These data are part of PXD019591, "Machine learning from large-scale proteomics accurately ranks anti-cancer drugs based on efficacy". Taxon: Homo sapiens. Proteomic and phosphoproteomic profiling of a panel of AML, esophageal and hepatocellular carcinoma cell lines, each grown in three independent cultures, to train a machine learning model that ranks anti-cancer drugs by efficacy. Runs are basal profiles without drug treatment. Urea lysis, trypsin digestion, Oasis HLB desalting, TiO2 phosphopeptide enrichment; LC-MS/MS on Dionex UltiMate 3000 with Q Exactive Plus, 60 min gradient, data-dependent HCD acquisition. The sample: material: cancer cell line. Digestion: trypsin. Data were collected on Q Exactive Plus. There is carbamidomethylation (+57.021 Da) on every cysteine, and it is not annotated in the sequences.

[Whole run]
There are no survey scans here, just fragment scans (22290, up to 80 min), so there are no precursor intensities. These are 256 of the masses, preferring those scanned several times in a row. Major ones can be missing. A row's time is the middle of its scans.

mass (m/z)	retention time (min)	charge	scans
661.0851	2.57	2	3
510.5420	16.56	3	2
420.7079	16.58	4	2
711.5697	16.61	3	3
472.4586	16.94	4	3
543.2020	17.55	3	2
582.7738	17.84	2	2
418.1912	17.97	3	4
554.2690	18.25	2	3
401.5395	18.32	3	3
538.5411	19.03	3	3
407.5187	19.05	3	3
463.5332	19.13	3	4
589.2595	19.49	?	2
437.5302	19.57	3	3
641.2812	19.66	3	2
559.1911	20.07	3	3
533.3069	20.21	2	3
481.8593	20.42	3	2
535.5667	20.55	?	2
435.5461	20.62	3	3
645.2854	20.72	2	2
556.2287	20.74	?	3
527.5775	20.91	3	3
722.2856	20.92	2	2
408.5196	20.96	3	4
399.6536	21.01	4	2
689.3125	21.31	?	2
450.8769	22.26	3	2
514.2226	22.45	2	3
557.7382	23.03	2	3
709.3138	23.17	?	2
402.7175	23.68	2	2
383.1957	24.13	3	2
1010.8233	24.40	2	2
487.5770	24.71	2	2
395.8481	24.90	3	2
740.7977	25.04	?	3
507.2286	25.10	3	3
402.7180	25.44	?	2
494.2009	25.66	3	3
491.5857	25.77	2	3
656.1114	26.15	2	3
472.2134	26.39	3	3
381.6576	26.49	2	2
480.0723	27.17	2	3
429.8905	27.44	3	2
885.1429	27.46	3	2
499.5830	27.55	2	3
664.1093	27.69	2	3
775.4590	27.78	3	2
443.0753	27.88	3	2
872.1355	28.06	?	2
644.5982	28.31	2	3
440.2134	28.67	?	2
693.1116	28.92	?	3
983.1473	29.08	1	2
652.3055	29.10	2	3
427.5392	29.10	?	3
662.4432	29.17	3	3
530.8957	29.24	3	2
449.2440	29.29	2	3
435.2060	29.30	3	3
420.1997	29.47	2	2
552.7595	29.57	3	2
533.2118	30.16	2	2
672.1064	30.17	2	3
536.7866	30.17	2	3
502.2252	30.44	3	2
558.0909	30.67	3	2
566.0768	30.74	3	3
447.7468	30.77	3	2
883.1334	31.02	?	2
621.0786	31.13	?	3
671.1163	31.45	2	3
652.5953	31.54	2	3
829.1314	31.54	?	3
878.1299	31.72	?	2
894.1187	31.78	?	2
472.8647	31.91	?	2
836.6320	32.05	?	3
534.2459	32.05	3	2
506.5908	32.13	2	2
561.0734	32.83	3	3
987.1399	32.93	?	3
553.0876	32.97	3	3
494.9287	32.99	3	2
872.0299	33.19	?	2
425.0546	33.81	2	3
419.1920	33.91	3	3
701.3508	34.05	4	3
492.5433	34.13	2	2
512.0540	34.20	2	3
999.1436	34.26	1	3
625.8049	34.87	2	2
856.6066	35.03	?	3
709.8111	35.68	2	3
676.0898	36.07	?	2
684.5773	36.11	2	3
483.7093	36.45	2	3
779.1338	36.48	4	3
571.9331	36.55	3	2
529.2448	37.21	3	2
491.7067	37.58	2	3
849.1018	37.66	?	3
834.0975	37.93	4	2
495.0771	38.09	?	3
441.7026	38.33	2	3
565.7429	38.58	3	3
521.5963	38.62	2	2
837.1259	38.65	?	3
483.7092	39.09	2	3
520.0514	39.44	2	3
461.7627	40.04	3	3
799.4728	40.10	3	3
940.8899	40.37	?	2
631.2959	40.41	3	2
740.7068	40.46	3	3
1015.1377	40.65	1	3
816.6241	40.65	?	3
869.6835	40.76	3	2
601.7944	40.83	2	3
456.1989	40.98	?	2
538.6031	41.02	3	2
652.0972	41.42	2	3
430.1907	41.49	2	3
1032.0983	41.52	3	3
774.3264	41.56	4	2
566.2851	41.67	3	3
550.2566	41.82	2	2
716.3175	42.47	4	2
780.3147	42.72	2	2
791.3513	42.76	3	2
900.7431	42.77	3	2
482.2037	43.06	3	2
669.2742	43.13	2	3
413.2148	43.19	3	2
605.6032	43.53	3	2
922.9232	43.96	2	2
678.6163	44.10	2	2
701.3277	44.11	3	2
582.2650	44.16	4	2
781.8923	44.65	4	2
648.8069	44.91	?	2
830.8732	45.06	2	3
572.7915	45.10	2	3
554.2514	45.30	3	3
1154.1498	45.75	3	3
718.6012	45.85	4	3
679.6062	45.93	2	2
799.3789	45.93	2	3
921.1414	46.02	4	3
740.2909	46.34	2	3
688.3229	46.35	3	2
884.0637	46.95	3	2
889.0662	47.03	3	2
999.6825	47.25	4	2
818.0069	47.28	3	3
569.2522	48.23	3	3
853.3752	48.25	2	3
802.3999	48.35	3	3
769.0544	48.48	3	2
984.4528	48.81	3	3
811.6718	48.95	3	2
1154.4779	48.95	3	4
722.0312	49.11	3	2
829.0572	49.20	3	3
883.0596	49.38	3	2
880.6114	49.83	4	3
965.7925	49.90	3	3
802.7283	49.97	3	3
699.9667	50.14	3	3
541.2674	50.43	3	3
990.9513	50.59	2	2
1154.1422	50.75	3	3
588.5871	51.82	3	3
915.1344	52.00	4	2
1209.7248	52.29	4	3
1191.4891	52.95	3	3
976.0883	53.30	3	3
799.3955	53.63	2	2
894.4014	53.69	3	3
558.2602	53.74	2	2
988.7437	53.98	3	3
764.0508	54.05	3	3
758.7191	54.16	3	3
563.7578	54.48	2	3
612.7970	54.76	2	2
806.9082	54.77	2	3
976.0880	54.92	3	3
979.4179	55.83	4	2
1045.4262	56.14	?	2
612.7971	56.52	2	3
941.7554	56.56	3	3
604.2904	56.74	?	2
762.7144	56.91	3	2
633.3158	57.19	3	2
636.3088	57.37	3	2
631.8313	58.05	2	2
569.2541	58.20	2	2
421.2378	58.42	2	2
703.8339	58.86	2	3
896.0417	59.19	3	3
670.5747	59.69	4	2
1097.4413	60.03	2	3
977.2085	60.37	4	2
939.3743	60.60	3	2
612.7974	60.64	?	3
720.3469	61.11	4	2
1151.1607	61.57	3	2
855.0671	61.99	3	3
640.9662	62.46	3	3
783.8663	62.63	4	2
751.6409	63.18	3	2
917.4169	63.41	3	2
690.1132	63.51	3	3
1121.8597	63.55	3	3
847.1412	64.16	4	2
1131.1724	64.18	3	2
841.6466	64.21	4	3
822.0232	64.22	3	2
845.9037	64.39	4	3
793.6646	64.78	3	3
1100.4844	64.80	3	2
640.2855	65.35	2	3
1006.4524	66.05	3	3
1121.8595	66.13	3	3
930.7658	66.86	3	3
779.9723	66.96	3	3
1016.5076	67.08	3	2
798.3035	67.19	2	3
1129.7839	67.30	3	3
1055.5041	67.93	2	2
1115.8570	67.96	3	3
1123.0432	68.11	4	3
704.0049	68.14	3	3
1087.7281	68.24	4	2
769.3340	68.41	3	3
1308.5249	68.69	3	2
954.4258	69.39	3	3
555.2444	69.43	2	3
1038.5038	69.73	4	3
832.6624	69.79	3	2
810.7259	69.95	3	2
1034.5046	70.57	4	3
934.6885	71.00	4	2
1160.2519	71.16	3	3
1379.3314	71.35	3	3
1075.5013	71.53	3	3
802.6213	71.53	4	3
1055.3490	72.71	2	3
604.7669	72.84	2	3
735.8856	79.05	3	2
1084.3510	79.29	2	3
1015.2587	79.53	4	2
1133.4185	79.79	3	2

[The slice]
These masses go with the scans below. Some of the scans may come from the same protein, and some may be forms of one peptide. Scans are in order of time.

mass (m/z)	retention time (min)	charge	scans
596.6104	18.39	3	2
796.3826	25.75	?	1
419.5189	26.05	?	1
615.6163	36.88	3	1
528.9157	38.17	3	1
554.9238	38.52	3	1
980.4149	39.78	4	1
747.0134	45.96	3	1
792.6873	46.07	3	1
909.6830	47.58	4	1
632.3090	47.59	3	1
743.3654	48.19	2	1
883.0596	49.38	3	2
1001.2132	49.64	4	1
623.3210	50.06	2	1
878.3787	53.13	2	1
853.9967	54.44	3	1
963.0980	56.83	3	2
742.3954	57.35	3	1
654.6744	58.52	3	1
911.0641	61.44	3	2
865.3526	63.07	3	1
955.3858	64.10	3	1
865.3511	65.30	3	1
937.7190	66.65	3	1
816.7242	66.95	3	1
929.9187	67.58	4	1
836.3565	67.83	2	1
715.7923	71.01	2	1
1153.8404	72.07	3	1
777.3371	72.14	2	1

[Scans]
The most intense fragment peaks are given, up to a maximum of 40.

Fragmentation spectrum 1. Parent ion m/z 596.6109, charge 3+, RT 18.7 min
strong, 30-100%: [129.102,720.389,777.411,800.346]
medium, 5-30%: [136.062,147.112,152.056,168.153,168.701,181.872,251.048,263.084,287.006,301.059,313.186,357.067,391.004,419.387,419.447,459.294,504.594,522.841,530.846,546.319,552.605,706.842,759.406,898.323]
Marked peaks:
y1 +K 147.112
y4 +PSK 459.294
y5 +S 546.319
y7 +SS 720.389
y8 +G 777.411
b8 898.323
y1-H2O 129.102
y8-H2O 759.406
b8-H3PO4 800.346
internal PSK 313.186
Likeliest peptide: KS(ph)TGDSQNLGSSSPSKK (weak, 40%); else KSTGDS(ph)QNLGSSSPSKK (very weak, 35%); else KST(ph)GDSQNLGSSSPSKK (very weak, 15%)
Localization is not certain.
Source protein: Growth arrest-specific protein 7 (GAS7, O60861)

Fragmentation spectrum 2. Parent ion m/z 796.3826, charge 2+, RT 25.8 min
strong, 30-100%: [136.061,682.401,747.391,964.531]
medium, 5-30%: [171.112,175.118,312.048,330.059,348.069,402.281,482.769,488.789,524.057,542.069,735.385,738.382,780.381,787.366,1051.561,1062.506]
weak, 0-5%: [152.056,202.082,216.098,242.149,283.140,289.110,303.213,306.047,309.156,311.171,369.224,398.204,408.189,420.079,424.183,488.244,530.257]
Marked peaks:
y1 +R 175.118
y2 +K 303.213
y3 +V 402.281
y6 +PNS(ph) 780.381
y9 +PGQ 1062.506
b2 +LG 171.112
b3 +A 242.149
b6 +SNS 530.257
y6-H3PO4 682.401
y9-H3PO4 964.531
y9-H3PO4^2 482.769
y10-H3PO4 1051.561
b4-H2O 311.171
prec-H3PO4^2 747.391
internal SN 202.082
internal GAS 216.098
internal PGQ 283.140
Likeliest peptide: LGASNSPGQPNS(ph)VKR (very strong, 99%)
Source protein: RNA-binding protein 25 (RBM25, P49756)

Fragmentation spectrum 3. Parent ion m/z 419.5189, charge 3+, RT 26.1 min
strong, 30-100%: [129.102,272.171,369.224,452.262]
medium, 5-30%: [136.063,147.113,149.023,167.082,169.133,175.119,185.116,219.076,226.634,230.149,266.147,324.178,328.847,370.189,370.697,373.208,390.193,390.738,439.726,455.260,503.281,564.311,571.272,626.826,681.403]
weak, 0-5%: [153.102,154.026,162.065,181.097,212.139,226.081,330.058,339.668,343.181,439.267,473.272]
Marked peaks:
y1 +R 175.119
y2 +P 272.171
y3 +P 369.224
y3^2 185.116
y5^2 +KT(ph) 339.668
y6^2 +T 390.193
y7^2 +V 439.726
y4-H3PO4 452.262
y4-H3PO4^2 226.634
y6-H3PO4 681.403
y7-H3PO4^2 390.738
y8-H3PO4^2 439.267
internal TK-H2O 212.139
internal TK 230.149
Likeliest peptide: NS(ph)PVTKT(ph)PPR (very strong, 98%)
Source protein: Eukaryotic translation initiation factor 4E-binding protein 1 (EIF4EBP1, Q13541)

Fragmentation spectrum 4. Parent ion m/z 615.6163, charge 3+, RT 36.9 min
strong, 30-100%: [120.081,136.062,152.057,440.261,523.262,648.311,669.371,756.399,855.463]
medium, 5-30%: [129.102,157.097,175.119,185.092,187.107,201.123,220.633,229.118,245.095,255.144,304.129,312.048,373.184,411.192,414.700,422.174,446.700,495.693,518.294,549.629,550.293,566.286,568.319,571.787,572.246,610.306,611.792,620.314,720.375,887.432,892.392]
Marked peaks:
y1 +R 175.119
y4 +PAP 440.261
y4^2 220.633
y5 +Q 568.319
y6 +T 669.371
y7 +S 756.399
y8 +V 855.463
y10^2 +PM(ox) 550.293
b4^2 245.095
b7^2 +QEP 422.174
b8^2 +M(ox) 495.693
y2-NH3 255.144
b6-H3PO4 648.311
b7-H3PO4^2 373.184
b8-H3PO4 892.392
b8-H3PO4^2 446.700
internal VS 187.107
Likeliest peptide: ALS(ph)HQEPM(ox)VSTQPAPR (very strong, 99%)
Source protein: RAS protein activator like-3 (RASAL3, Q86YV0)

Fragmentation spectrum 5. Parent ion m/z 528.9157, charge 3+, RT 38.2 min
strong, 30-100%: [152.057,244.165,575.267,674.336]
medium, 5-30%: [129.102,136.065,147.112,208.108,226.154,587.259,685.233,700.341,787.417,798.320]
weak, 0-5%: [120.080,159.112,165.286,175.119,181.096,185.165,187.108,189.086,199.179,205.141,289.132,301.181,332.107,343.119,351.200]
Marked peaks:
y1 +K 147.112
y2 +P 244.165
y5 +SED 575.267
y6 +V 674.336
y7 +L 787.417
b2 +KC 289.132
b5 +S(ph)TQ 685.233
b5^2 343.119
b6 +L 798.320
y1-H2O 129.102
y2-H2O 226.154
b2-H2O^2 136.065
b5-H3PO4 587.259
b6-H3PO4 700.341
internal VS-CO 159.112
internal VS 187.108
internal SED 332.107
Likeliest peptide: KCS(ph)TQLLVSEDPK (moderate, 80%); else KCST(ph)QLLVSEDPK (very weak, 15%)
Localization is not certain.
Source protein: Consortin (CNST, Q6PJW8)

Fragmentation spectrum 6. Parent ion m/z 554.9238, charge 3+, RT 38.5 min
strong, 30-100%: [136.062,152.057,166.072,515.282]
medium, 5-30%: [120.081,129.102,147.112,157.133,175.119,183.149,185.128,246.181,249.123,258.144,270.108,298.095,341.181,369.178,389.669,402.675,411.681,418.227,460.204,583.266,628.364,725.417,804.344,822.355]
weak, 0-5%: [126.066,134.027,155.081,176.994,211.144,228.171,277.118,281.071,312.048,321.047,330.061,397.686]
Marked peaks:
y1 +K 147.112
y2 +V 246.181
y4 +GD 418.227
y5 +P 515.282
y5^2 258.144
y6 +L 628.364
y7 +P 725.417
b2 +AL 185.128
b5 +CHT 583.266
y1-H2O 129.102
y2-H2O 228.171
a2 157.133
internal PGD 270.108
internal PGDV 369.178
Likeliest peptide: ALCHTTSS(ph)PLPGDVK (moderate, 70%); else ALCHTTS(ph)SPLPGDVK (very weak, 20%); else ALCHTT(ph)SSPLPGDVK (very weak, 5%)
Localization is not certain.
Source protein: 5-azacytidine-induced protein 2 (AZI2, Q9H6S1)

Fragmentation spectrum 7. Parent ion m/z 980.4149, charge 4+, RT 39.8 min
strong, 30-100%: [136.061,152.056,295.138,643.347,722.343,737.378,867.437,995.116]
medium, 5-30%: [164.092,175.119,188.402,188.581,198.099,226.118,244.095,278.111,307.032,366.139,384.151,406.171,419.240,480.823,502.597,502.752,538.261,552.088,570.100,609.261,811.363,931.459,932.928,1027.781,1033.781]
Marked peaks:
y1 +R 175.119
y6 643.347
y8 +SH 867.437
y9^2 +H 502.752
y14^2 737.378
y17^2 +HSS(ph) 932.928
y28^3 1033.781
b4-H3PO4 384.151
b6-H3PO4 609.261
b7-H3PO4 722.343
internal PQ 226.118
Likeliest peptide: ADQS(ph)PQIATTLDDCQQSDHSS(ph)PVSSVHSHPGQSVR (moderate, 65%); else ADQS(ph)PQIATTLDDCQQSDHS(ph)SPVSSVHSHPGQSVR (very weak, 10%); else ADQS(ph)PQIATTLDDCQQS(ph)DHSSPVSSVHSHPGQSVR (very weak, 5%)
Localization is not certain.
Source protein: Histone acetyltransferase KAT6B (KAT6B, Q8WYB5), if the peptide is right

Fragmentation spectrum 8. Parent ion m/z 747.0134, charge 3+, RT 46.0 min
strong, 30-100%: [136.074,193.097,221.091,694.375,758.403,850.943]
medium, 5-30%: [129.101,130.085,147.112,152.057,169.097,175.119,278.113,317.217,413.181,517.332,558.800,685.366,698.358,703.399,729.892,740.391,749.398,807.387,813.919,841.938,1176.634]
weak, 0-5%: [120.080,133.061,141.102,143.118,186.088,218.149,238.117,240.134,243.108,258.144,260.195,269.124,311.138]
Marked peaks:
y1 +K 147.112
y2 +I 260.195
y3 +G 317.217
y5 +SL 517.332
y7 +GE 703.399
y16^2 807.387
b2 +GY 221.091
b3 +G 278.113
y1-H2O 129.101
y1-NH3 130.085
y11-H3PO4^2 558.800
y14-H3PO4^2 694.375
y15-H3PO4^2 729.892
y16-H3PO4^2 758.403
y18-H3PO4^2 850.943
a2 193.097
internal GQ 186.088
internal SLG-H2O 240.134
internal GQG 243.108
internal SLG 258.144
imm. Y 136.074
Likeliest peptide: GYGYGQGAGTLS(ph)TDKGESLGIK (moderate, 65%); else GYGYGQGAGTLST(ph)DKGESLGIK (very weak, 30%)
Localization is not certain.
Source protein: Cysteine and glycine-rich protein 1 (CSRP1, P21291)

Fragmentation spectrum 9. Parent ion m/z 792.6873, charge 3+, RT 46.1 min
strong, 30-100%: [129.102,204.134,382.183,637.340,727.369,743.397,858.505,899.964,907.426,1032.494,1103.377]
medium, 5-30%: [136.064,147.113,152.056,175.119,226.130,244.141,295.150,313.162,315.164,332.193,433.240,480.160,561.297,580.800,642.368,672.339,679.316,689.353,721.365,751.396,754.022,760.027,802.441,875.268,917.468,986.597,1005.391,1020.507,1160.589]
Marked peaks:
y1 +K 147.113
y2 +G 204.134
y3 +Q 332.193
y4 +T 433.240
y5 +Q 561.297
y6 +Q 689.353
y7 +L 802.441
y8 +D 917.468
y9 +D 1032.494
y10 +K 1160.589
y10^2 580.800
y11^2 +L 637.340
y13^2 +LD 751.396
y16^2 +PAE 899.964
b7 875.268
b9 +LD 1103.377
y1-H2O 129.102
y3-NH3 315.164
b2-H3PO4 226.130
b3-H3PO4 313.162
b4-H3PO4 480.160
prec-H3PO4^3 760.027
Likeliest peptide: RS(ph)SS(ph)PAELDLKDDLQQTQGK (weak, 60%); else RSS(ph)S(ph)PAELDLKDDLQQTQGK (very weak, 35%)
Localization is not certain.
Source protein: Ral GTPase-activating protein subunit alpha-2 (RALGAPA2, Q2PPJ7)

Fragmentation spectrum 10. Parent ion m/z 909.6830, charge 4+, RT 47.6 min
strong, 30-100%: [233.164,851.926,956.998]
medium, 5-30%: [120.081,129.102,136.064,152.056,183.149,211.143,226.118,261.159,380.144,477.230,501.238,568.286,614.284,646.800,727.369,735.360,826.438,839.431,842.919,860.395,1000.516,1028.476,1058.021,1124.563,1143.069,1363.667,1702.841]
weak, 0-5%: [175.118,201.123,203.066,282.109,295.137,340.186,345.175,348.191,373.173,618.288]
Marked peaks:
y4 477.230
y5 +H 614.284
y6 +L 727.369
y7 +V 826.438
y13 1363.667
y16 +PLE 1702.841
y16^2 851.926
y16^3 568.286
y18^2 +PL 956.998
y19^2 +S 1000.516
y20^2 +D 1058.021
y22^2 +GL 1143.069
b2 +FL 261.159
b3 +S 348.191
y1-H2O 129.102
y3-H2O 345.175
y16-H2O^2 842.919
b10-H3PO4 1028.476
a2 233.164
internal PL-CO 183.149
internal LS 201.123
internal DS 203.066
internal PL 211.143
internal PQ 226.118
internal PLE 340.186
internal GLDS 373.173
imm. F 120.081
Likeliest peptide: FLSAQSHSTS(ph)PQGLDSPLPLEGSGAHQVLHNESK (weak, 55%); else FLSAQSHS(ph)TSPQGLDSPLPLEGSGAHQVLHNESK (very weak, 15%); else FLSAQS(ph)HSTSPQGLDSPLPLEGSGAHQVLHNESK (very weak, 10%); else FLSAQSHST(ph)SPQGLDSPLPLEGSGAHQVLHNESK (very weak, 10%)
Localization is not certain.
Source protein: Protein FAM83H (FAM83H, Q6ZRV2)

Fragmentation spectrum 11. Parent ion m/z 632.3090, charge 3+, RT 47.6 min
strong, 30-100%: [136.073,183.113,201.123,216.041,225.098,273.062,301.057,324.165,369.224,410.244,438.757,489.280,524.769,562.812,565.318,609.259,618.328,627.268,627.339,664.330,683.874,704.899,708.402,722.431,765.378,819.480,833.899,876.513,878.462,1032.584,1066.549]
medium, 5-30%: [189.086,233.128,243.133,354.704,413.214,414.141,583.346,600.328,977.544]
Marked peaks:
y3 +PPR 369.224
y6 +PQK 722.431
y7 +P 819.480
y7^2 410.244
y8 +G 876.513
y8^2 438.757
y9 +T 977.544
y9^2 489.280
y10^2 +F 562.812
y11^2 +E 627.339
y12^2 +L 683.874
y14^2 +GY(ph) 833.899
y11-H2O^2 618.328
a2 201.123
internal LE 243.133
internal GY(ph)-CO 273.062
internal GY(ph) 301.057
internal GY(ph)L 414.141
imm. Y 136.073
imm. Y(ph) 216.041
Likeliest peptide: EVGY(ph)LEFTGPPQKPPR (very strong, 99%)
Source protein: Protein-tyrosine kinase 2-beta (PTK2B, Q14289)

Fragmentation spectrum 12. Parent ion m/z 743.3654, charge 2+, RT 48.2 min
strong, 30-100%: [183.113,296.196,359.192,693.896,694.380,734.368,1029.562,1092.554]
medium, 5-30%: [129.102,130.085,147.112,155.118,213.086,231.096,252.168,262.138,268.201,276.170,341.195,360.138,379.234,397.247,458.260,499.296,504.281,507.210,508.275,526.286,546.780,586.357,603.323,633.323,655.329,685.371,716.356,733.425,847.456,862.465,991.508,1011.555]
Marked peaks:
y1 +K 147.112
y2 +D 262.138
y3 +P 359.192
y4 +V 458.260
y5 +K 586.357
y6 +F 733.425
y7 +E 862.465
y8 +E 991.508
y9 +T 1092.554
y9^2 546.780
y10^2 +I 603.323
y1-H2O 129.102
y1-NH3 130.085
b2-H3PO4 183.113
b3-H3PO4 296.196
b4-H3PO4 397.247
b5-H3PO4 526.286
b6-H3PO4 655.329
b9-H3PO4 1029.562
prec-H3PO4^2 694.380
internal PD 213.086
internal TE 231.096
internal FK 276.170
internal TEE 360.138
internal EFKV 504.281
internal TEEF 507.210
Likeliest peptide: T(ph)VITEEFKVPDK (very strong, 99%)
Source protein: Far upstream element-binding protein 3 (FUBP3, Q96I24)

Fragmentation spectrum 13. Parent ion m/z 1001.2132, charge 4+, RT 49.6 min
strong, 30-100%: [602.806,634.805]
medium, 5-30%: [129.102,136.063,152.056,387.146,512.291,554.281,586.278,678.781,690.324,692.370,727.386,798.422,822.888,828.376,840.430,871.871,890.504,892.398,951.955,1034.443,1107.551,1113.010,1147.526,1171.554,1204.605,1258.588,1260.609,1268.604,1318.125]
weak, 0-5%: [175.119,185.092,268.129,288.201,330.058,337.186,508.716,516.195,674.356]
Marked peaks:
y1 +R 175.119
y2 +L 288.201
y4 +SH 512.291
y6 +SQ 727.386
y7 +A 798.422
y10 +PM(ox)E 1171.554
y10^2 586.278
y11 +P 1268.604
y11^2 634.805
y16^2 892.398
y21^2 1113.010
y10-CH4SO 1107.551
y10-CH4SO^2 554.281
y11-CH4SO 1204.605
y11-CH4SO^2 602.806
y12-H2O^2 690.324
b15-H3PO4^2 840.430
internal SP 185.092
internal PSSDE 516.195
Likeliest peptide: NS(ph)PVTKT(ph)PPRDLPTIPGVTSPSSDEPPM(ox)EASQSHLR (weak, 60%); else NS(ph)PVT(ph)KTPPRDLPTIPGVTSPSSDEPPM(ox)EASQSHLR (very weak, 10%); else NS(ph)PVTKTPPRDLPT(ph)IPGVTSPSSDEPPM(ox)EASQSHLR (very weak, 10%)
Localization is not certain.
Source protein: Eukaryotic translation initiation factor 4E-binding protein 1 (EIF4EBP1, Q13541), if the peptide is right

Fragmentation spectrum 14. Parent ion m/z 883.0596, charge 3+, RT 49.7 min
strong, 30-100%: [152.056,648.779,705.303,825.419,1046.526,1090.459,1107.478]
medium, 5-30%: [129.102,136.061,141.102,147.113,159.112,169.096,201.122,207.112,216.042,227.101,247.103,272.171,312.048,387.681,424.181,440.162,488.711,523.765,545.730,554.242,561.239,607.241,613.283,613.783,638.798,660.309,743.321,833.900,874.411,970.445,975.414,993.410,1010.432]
Marked peaks:
y2 +NN 247.103
y9 1010.432
y10 +P 1107.478
y10^2 554.242
b2 +AP 169.096
b7 743.321
b9 +NI 970.445
b10^2 +Y(ph) 607.241
y10-NH3 1090.459
y10-NH3^2 545.730
b12-H2O^2 705.303
a2 141.102
internal PPND 424.181
internal PPNDH 561.239
internal PPNDHV 660.309
imm. Y(ph) 216.042
Likeliest peptide: APTDDDKNIY(ph)LTLPPNDHVNSNN (strong, 85%)
Source protein: Low affinity immunoglobulin gamma Fc region receptor II-a (FCGR2A, P12318) (or a close relative)

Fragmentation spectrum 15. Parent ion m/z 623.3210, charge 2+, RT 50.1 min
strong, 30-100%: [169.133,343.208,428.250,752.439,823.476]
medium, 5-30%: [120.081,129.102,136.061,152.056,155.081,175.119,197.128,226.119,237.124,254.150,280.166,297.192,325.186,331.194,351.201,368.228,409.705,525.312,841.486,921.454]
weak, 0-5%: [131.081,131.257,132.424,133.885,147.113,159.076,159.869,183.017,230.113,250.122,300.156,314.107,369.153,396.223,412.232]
Marked peaks:
y1 +R 175.119
y3 +PA 343.208
y9 921.454
b3 +AGP 226.119
b4 +V 325.186
b5 +A 396.223
y4-H3PO4 412.232
y5-H3PO4 525.312
y8-H3PO4 752.439
y9-H3PO4 823.476
a4 297.192
a5 368.228
internal GP 155.081
internal PV-CO 169.133
internal PV 197.128
internal GPV 254.150
Likeliest peptide: AGPVAGGLLS(ph)PAR (very strong, 99%)
Source protein: Leucine-rich PPR motif-containing protein, mitochondrial (LRPPRC, P42704)

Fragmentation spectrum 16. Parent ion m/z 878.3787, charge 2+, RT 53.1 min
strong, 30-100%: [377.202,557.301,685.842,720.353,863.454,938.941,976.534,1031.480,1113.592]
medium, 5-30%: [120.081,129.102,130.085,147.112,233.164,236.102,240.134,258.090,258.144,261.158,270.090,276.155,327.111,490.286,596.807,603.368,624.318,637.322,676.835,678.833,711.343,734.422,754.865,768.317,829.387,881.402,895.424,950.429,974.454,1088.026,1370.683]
Marked peaks:
y1 +K 147.112
y2 +E 276.155
y3 +T 377.202
y4 +L 490.286
y5 +I 603.368
y7 +EM 863.454
y8 +I 976.534
y9 +H 1113.592
y9^2 557.301
y10^2 +C 637.322
y11 +P 1370.683
y11^2 685.842
y1-H2O 129.102
y1-NH3 130.085
y2-H2O 258.144
y11-H2O^2 676.835
y12-H3PO4^2 720.353
prec-H3PO4^2 829.387
internal PC 258.090
internal PCHIEM 768.317
Likeliest peptide: MSS(ph)PCHIEMILTEK (strong, 95%)
Source protein: Large ribosomal subunit protein uL22 (RPL17, P18621)

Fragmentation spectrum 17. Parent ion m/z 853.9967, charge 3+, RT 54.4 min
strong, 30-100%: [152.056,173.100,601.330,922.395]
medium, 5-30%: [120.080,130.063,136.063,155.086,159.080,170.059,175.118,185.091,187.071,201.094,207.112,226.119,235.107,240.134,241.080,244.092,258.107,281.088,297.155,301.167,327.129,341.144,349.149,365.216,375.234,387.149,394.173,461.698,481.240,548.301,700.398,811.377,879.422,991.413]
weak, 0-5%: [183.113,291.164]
Marked peaks: nothing assigned
Likeliest peptide: unidentified

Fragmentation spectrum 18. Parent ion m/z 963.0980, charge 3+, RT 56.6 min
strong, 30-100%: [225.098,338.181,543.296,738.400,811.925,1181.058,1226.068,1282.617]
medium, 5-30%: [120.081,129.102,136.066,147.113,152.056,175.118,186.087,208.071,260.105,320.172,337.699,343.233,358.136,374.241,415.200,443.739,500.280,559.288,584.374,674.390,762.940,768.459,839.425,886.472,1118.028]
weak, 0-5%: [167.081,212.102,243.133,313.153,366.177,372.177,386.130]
Marked peaks:
y1 +R 175.118
y5 674.390
y5^2 337.699
y7 +PD 886.472
y7^2 443.739
y8^2 +I 500.280
y12^2 738.400
y14^2 +SD 839.425
b2 +SH 225.098
b3 +L 338.181
b3-H2O 320.172
Likeliest peptide: SHLS(ph)ESCSIESDIYAEIPDETLRR (weak, 45%); else SHLSES(ph)CSIESDIYAEIPDETLRR (very weak, 25%); else SHLSESCS(ph)IESDIYAEIPDETLRR (very weak, 20%)
Localization is not certain.
Source protein: Protein-tyrosine kinase 2-beta (PTK2B, Q14289)

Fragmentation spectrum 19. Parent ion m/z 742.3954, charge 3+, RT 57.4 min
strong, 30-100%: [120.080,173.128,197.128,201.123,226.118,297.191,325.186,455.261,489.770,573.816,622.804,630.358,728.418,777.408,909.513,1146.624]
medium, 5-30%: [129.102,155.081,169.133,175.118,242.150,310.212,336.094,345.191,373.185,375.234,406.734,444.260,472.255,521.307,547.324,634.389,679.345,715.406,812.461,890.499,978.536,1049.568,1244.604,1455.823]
Marked peaks:
y1 +R 175.118
y3 +SL 375.234
y6 +PKD 715.406
y7 +P 812.461
y7^2 406.734
y8 +P 909.513
y8^2 455.261
y11 +PAS(ph) 1244.604
y11^2 622.804
y12^2 +L 679.345
y14^2 +PV 777.408
b2 +TV 201.123
y4-H2O 472.255
y9-H3PO4 978.536
y9-H3PO4^2 489.770
y10-H3PO4 1049.568
y11-H3PO4 1146.624
y11-H3PO4^2 573.816
y12-H3PO4^2 630.358
y14-H3PO4 1455.823
y14-H3PO4^2 728.418
y18-H3PO4^2 890.499
a2 173.128
internal PG 155.081
internal VP-CO 169.133
internal VP 197.128
internal PGA 226.118
internal PVL 310.212
internal PGAV 325.186
internal PAS(ph) 336.094
internal FPGA 373.185
internal PGAVPV 521.307
imm. F 120.080
Likeliest peptide: TVFPGAVPVLPAS(ph)PPPKDSLR (very strong, 99%)
Source protein: Epidermal growth factor receptor substrate 15-like 1 (EPS15L1, Q9UBC2)

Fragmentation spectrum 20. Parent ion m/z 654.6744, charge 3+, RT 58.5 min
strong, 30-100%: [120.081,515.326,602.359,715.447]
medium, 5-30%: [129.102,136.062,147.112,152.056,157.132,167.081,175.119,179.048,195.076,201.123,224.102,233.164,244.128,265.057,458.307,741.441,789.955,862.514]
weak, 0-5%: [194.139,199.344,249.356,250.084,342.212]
Marked peaks:
y1 +R 175.119
y4 +VIA 458.307
y5 +G 515.326
y6 +S 602.359
y7 +I 715.447
y8 +F 862.514
y14^2 741.441
y3-NH3 342.212
internal TV 201.123
internal SGV 244.128
internal PS(ph) 265.057
imm. F 120.081
Likeliest peptide: ESPS(ph)PPKPTVFISGVIAR (weak, 55%); else ES(ph)PSPPKPTVFISGVIAR (very weak, 35%)
Localization is not certain.
Source protein: Death-associated protein 1 (DAP, P51397)

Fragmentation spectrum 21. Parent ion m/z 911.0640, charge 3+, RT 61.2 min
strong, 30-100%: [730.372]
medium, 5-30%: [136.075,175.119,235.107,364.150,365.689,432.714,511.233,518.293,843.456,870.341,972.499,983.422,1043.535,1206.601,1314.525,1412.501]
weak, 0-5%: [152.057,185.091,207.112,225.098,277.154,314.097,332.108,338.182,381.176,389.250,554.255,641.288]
Marked peaks:
y1 +R 175.119
y3 +TL 389.250
y4 +E 518.293
y6 +PD 730.372
y6^2 365.689
y7 +I 843.456
y8 +E 972.499
y9 +A 1043.535
y10 +Y 1206.601
b2 +SH 225.098
b3 +L 338.182
b5 +SE 554.255
b6 +S 641.288
b12 1412.501
b8-H3PO4 870.341
b9-H3PO4 983.422
b12-H3PO4 1314.525
internal YA-CO 207.112
internal YA 235.107
internal IY 277.154
internal ESD-H2O 314.097
internal ESD 332.108
internal YAE 364.150
imm. Y 136.075
Likeliest peptide: SHLSESCS(ph)IESDIYAEIPDETLR (strong, 85%); else SHLSESCSIES(ph)DIYAEIPDETLR (very weak, 5%); else SHLSES(ph)CSIESDIYAEIPDETLR (very weak, 5%)
Localization is not certain.
Source protein: Protein-tyrosine kinase 2-beta (PTK2B, Q14289)

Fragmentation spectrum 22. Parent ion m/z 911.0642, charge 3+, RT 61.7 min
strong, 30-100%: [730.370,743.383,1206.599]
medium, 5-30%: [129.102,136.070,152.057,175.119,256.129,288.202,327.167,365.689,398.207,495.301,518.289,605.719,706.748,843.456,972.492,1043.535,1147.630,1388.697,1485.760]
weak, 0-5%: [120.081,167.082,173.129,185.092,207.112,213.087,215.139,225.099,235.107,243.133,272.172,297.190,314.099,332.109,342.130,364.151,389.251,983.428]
Marked peaks:
y1 +R 175.119
y2 +L 288.202
y3 +T 389.251
y4 +E 518.289
y6 +PD 730.370
y6^2 365.689
y7 +I 843.456
y8 +E 972.492
y9 +A 1043.535
y10 +Y 1206.599
b2 +SH 225.099
b10^2 605.719
b12^2 +SD 706.748
b9-H3PO4 983.428
internal PD-CO 185.092
internal YA-CO 207.112
internal PD 213.087
internal TL 215.139
internal YA 235.107
internal IE 243.133
internal ESD-H2O 314.099
internal ESD 332.109
internal PDE 342.130
internal YAE 364.151
Likeliest peptide: SHLS(ph)ESCSIESDIYAEIPDETLR (very weak, 35%); else SHLSESCS(ph)IESDIYAEIPDETLR (very weak, 25%); else SHLSES(ph)CSIESDIYAEIPDETLR (very weak, 25%); else S(ph)HLSESCSIESDIYAEIPDETLR (very weak, 10%)
Localization is not certain.
Source protein: Protein-tyrosine kinase 2-beta (PTK2B, Q14289)

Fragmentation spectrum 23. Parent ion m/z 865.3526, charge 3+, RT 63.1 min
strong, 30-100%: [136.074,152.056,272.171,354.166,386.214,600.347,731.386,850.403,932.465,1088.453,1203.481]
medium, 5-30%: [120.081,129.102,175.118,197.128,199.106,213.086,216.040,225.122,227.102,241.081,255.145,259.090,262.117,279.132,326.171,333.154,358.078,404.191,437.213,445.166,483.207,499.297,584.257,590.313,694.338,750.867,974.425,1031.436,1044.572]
Marked peaks:
y1 +R 175.118
y2 +P 272.171
y3 +N 386.214
y4 +L 499.297
y5 +T 600.347
y6 +M 731.386
y7 +Y(ph) 974.425
y8 +G 1031.436
y9 +G 1088.453
y10 +D 1203.481
b2 +(pyro)-QL 225.122
b3 +E 354.166
b4 +E 483.207
b5 +T 584.257
y2-NH3 255.145
a2 197.128
a3 326.171
internal EE-H2O 241.081
internal EE 259.090
internal GGY(ph) 358.078
internal TNND 445.166
imm. Y 136.074
imm. Y(ph) 216.040
Likeliest peptide: (pyro)-QLEETNNDYETADGGY(ph)MTLNPR (very strong, 99%)
Source protein: Low affinity immunoglobulin gamma Fc region receptor II-a (FCGR2A, P12318)

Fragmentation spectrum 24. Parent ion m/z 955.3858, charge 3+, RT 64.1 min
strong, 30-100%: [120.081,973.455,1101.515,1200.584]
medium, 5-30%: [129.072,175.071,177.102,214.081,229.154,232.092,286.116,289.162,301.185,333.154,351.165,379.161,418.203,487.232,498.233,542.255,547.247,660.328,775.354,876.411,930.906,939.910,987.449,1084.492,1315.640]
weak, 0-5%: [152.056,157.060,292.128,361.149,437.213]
Marked peaks: nothing assigned
Likeliest peptide: no peptide assigned

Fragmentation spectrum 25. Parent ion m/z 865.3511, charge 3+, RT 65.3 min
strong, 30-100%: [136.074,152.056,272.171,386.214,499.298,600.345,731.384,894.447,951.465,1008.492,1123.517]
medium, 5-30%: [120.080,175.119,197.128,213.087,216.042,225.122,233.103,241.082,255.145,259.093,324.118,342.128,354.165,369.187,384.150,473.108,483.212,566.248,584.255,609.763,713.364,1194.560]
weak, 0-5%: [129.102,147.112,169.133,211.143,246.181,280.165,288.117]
The same precursor as scan 23, but 2 min later. A modification may sit on another residue here, which would move the fragments between the two sites. Shared peaks include that scan's b4, b5, y1, y2, y3, y4, y5 and y6.
Marked peaks:
y1 +R 175.119
y2 +P 272.171
y3 +N 386.214
y4 +L 499.298
y5 +T 600.345
y6 +M 731.384
y7 +Y 894.447
y8 +G 951.465
y9 +G 1008.492
y10 +D 1123.517
y11 +A 1194.560
b2 +(pyro)-QL 225.122
b3 +E 354.165
b4 +E 483.212
b5 +T 584.255
y2-NH3 255.145
y3-NH3 369.187
b5-H2O 566.248
a2 197.128
internal EE-H2O 241.082
internal EE 259.093
imm. Y 136.074
Likeliest peptide: (pyro)-QLEETNNDYET(ph)ADGGYMTLNPR (weak, 50%); else (pyro)-QLEETNNDY(ph)ETADGGYMTLNPR (very weak, 35%); else (pyro)-QLEET(ph)NNDYETADGGYMTLNPR (very weak, 15%)
Localization is not certain.
Source protein: Low affinity immunoglobulin gamma Fc region receptor II-a (FCGR2A, P12318)

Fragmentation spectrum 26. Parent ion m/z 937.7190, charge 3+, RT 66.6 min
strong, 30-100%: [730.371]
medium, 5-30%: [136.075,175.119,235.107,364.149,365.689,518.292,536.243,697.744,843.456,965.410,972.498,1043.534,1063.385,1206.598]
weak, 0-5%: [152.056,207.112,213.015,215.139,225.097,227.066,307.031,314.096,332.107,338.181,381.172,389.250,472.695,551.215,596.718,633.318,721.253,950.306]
Compared with scan 21, the neutral mass is about 79.97 Da heavier. Recurring here: that scan's y3, y4, y6, y6^2, y7, y8, y9 and y10. Moved by the same mass: that scan's b6 to 721.253.
Marked peaks:
y1 +R 175.119
y3 +TL 389.250
y4 +E 518.292
y5 +D 633.318
y6 +P 730.371
y6^2 365.689
y7 +I 843.456
y8 +E 972.498
y9 +A 1043.534
y10 +Y 1206.598
b2 +SH 225.097
b3 +L 338.181
b6 +S(ph)ES 721.253
b5-H3PO4 536.243
b8-H3PO4 950.306
b9-H3PO4 1063.385
b10-H3PO4^2 596.718
b12-H3PO4^2 697.744
internal YA-CO 207.112
internal TL 215.139
internal YA 235.107
internal ESD-H2O 314.096
internal ESD 332.107
internal YAE 364.149
imm. Y 136.075
Likeliest peptide: SHLS(ph)ESCS(ph)IESDIYAEIPDETLR (moderate, 65%); else SHLSES(ph)CS(ph)IESDIYAEIPDETLR (very weak, 25%); else SHLS(ph)ES(ph)CSIESDIYAEIPDETLR (very weak, 10%)
Localization is not certain.
Source protein: Protein-tyrosine kinase 2-beta (PTK2B, Q14289)

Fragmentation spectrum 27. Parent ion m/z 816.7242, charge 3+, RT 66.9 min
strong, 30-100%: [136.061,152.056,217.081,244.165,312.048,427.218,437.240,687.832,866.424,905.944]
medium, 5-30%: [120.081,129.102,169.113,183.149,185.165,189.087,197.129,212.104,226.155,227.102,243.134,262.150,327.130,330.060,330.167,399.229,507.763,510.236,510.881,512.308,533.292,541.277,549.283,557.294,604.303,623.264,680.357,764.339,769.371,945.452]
Marked peaks:
y2 +PK 244.165
y5 +SPE 557.294
y7 +PD 769.371
y8 +P 866.424
b2 +TD 217.081
b3 +L 330.167
b4 +P 427.218
y1-H2O 129.102
y2-H2O 226.155
y14-H3PO4^2 687.832
y18-H3PO4^2 905.944
a2 189.087
internal PGG 212.104
internal PE 227.102
internal EL 243.134
internal PGGD 327.130
internal LPPE 437.240
internal PPDSPE 623.264
Likeliest peptide: TDLPLPPELPGGDLS(ph)PPDSPEPK (strong, 90%)
Source protein: Cyclin-dependent kinase 12 (CDK12, Q9NYV4)

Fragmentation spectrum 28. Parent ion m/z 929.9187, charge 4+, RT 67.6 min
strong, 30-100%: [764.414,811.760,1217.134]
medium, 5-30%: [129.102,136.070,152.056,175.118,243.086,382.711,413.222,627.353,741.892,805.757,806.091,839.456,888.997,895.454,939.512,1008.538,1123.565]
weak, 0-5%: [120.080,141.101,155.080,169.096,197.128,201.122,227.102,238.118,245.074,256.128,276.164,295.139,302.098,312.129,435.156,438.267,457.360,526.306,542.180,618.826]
Marked peaks:
y1 +R 175.118
y2 +T 276.164
y3 +H 413.222
y4 +L 526.306
y5 +T 627.353
y6 +H 764.414
y6^2 382.711
y7 +M 895.454
y8 +L 1008.538
y9 +D 1123.565
y10^2 +L 618.826
y14^2 839.456
y15^2 +V 888.997
y16^2 +T 939.512
y21^2 1217.134
y21^3 811.760
b4-H3PO4 312.129
b6-H3PO4 542.180
internal PA-CO 141.101
internal PA 169.096
internal VP 197.128
internal TV 201.122
internal PAS-H2O 238.118
internal DE 245.074
internal PAS 256.128
internal DEG 302.098
Likeliest peptide: GGQS(ph)DDDEDEGVPASYHTVSLQLLDLMHTLHTR (very strong, 98%)
Source protein: Isoform 2 of Golgi-specific brefeldin A-resistance guanine nucleotide exchange factor 1 (GBF1, Q92538-2)

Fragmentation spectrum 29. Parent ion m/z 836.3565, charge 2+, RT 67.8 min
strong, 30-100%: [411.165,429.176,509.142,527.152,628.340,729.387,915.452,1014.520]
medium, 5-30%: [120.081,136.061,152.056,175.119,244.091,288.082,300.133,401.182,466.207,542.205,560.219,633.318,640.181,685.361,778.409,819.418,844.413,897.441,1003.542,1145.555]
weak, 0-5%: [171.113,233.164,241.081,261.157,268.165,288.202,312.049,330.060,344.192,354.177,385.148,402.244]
Marked peaks:
y1 +R 175.119
y2 +L 288.202
y3 +N 402.244
y5 +PE 628.340
y6 +T 729.387
y7 +D 844.413
y8 +A 915.452
y9 +V 1014.520
y10 +M 1145.555
b4 527.152
y8-H2O 897.441
b4-H3PO4 429.176
b4-H2O 509.142
b5-H3PO4 560.219
b5-H2O 640.181
internal VA 171.113
internal EN 244.091
imm. F 120.081
Likeliest peptide: (pyro)-QS(ph)FTMVADTPENLR (strong, 95%)
Source protein: LIM and SH3 domain protein 1 (LASP1, Q14847)

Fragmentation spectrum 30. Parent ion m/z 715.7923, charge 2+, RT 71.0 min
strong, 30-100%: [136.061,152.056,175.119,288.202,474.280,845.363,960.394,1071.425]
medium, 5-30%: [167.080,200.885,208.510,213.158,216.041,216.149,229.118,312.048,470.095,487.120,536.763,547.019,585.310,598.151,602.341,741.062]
Marked peaks:
y1 +R 175.119
y2 +L 288.202
y3 +W 474.280
y4 +Q 602.341
y5 +Y(ph) 845.363
y6 +D 960.394
y4-NH3 585.310
y7-H2O 1071.425
internal VE 229.118
internal DY(ph)Q 487.120
imm. Y(ph) 216.041
Likeliest peptide: (pyro)-QMVEDY(ph)QWLR (very strong, 99%)
Source protein: Protein-tyrosine kinase 2-beta (PTK2B, Q14289)

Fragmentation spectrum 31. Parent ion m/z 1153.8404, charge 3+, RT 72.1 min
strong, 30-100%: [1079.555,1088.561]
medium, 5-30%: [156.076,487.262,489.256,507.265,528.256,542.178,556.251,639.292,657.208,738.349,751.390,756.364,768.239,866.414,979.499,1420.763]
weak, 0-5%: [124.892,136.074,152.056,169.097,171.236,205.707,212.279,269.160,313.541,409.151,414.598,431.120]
Against scan 28, the neutral mass is about 257.15 Da lighter. Shifted by that mass: scan 28's y3 to 156.076 (y1 here), y4 to 269.160 (y2 here), y6 to 507.265 (y4 here), y8 to 751.390 (y6 here), y9 to 866.414 (y7 here).
Marked peaks:
y1 +H 156.076
y2 +L 269.160
y4 +HT 507.265
y6 +LM 751.390
y7 +D 866.414
y8 +L 979.499
y12 1420.763
y19^2 1088.561
y4-H2O 489.256
y19-H2O^2 1079.555
b6-H3PO4 542.178
b7-H3PO4 657.208
internal PA 169.097
internal PASYH 556.251
imm. Y 136.074
Likeliest peptide: GGQS(ph)DDDEDEGVPASYHTVSLQLLDLMHTLH (moderate, 80%); else GGQSDDDEDEGVPAS(ph)YHTVSLQLLDLMHTLH (very weak, 5%)
Localization is not certain.
Source protein: Isoform 2 of Golgi-specific brefeldin A-resistance guanine nucleotide exchange factor 1 (GBF1, Q92538-2)

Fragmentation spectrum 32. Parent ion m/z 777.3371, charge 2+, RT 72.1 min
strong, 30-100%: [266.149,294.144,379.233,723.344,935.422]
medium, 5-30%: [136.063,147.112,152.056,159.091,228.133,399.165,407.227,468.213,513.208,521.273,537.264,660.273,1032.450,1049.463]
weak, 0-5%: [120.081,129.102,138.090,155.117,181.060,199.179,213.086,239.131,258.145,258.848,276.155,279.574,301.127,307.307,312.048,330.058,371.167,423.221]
Marked peaks:
y1 +K 147.112
y2 +E 276.155
y3 +F 423.221
y4 +N 537.264
y5 +W 723.344
y7 +PD 935.422
y7^2 468.213
y8 +N 1049.463
y1-H2O 129.102
y2-H2O 258.145
b2-H3PO4 181.060
b3-H3PO4 294.144
b4-H3PO4 407.227
b5-H3PO4 521.273
internal PD 213.086
internal IN 228.133
internal WN 301.127
internal PDW 399.165
internal NPDW 513.208
internal PDWNF 660.273
imm. F 120.081
imm. W 159.091
Likeliest peptide: (pyro)-QS(ph)IINPDWNFEK (very strong, 99%)
Source protein: Vesicle-fusing ATPase (NSF, P46459)

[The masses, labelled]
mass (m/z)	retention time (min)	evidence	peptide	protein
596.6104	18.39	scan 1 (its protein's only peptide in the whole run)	KS(ph)TGDSQNLGSSSPSKK (site uncertain)	GAS7 (rests on one peptide)
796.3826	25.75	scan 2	LGASNSPGQPNS(ph)VKR	RBM25
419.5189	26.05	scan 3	NS(ph)PVTKT(ph)PPR	EIF4EBP1
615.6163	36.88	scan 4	ALS(ph)HQEPM(ox)VSTQPAPR	RASAL3
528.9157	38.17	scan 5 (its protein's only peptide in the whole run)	KCS(ph)TQLLVSEDPK (site uncertain)	CNST (rests on one peptide)
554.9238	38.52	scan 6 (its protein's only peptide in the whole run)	ALCHTTSS(ph)PLPGDVK (site uncertain)	AZI2 (rests on one peptide)
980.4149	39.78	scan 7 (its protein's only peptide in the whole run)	ADQS(ph)PQIATTLDDCQQSDHSS(ph)PVSSVHSHPGQSVR (uncertain)	KAT6B, if the peptide is right (rests on one peptide)
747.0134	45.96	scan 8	GYGYGQGAGTLS(ph)TDKGESLGIK (site uncertain)	CSRP1
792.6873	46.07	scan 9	RS(ph)SS(ph)PAELDLKDDLQQTQGK (site uncertain)	RALGAPA2
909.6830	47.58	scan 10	FLSAQSHSTS(ph)PQGLDSPLPLEGSGAHQVLHNESK (site uncertain)	FAM83H
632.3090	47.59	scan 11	EVGY(ph)LEFTGPPQKPPR	PTK2B
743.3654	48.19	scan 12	T(ph)VITEEFKVPDK	FUBP3
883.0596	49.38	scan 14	APTDDDKNIY(ph)LTLPPNDHVNSNN	FCGR2A (or a close relative)
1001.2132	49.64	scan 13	NS(ph)PVTKT(ph)PPRDLPTIPGVTSPSSDEPPM(ox)EASQSHLR (uncertain)	EIF4EBP1, if the peptide is right
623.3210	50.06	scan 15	AGPVAGGLLS(ph)PAR	LRPPRC
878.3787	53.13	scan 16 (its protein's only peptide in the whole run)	MSS(ph)PCHIEMILTEK	RPL17 (rests on one peptide)
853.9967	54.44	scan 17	unlabelled	-
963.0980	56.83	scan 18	SHLS(ph)ESCSIESDIYAEIPDETLRR (site uncertain)	PTK2B
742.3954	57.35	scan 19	TVFPGAVPVLPAS(ph)PPPKDSLR	EPS15L1
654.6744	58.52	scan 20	ESPS(ph)PPKPTVFISGVIAR (site uncertain)	DAP
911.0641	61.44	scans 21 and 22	SHLSESCS(ph)IESDIYAEIPDETLR (site uncertain)	PTK2B
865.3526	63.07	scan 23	(pyro)-QLEETNNDYETADGGY(ph)MTLNPR	FCGR2A
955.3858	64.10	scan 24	unlabelled	-
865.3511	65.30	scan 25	(pyro)-QLEETNNDYET(ph)ADGGYMTLNPR (site uncertain)	FCGR2A
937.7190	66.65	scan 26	SHLS(ph)ESCS(ph)IESDIYAEIPDETLR (site uncertain)	PTK2B
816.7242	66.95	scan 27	TDLPLPPELPGGDLS(ph)PPDSPEPK	CDK12
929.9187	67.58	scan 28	GGQS(ph)DDDEDEGVPASYHTVSLQLLDLMHTLHTR	GBF1
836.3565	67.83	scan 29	(pyro)-QS(ph)FTMVADTPENLR	LASP1
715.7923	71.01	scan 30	(pyro)-QMVEDY(ph)QWLR	PTK2B
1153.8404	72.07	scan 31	GGQS(ph)DDDEDEGVPASYHTVSLQLLDLMHTLH (site uncertain)	GBF1
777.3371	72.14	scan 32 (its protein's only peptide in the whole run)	(pyro)-QS(ph)IINPDWNFEK	NSF (rests on one peptide)

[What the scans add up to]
- Scans 11, 18, 21, 22, 26 and 30: 4 peptides of Protein-tyrosine kinase 2-beta (PTK2B, Q14289). These scans cover residues 389-412, 814-823 and 846-861 of its 1009 residues.
- Scans 14, 23 and 25: 2 peptides of Low affinity immunoglobulin gamma Fc region receptor II-a (FCGR2A, P12318). These scans cover residues 273-317 of its 317 residues. 1 of the peptides could also come from a close relative.
- Scans 28 and 31: 2 peptides of Isoform 2 of Golgi-specific brefeldin A-resistance guanine nucleotide exchange factor 1 (GBF1, Q92538-2). These scans cover residues 1473-1505 of its 1856 residues.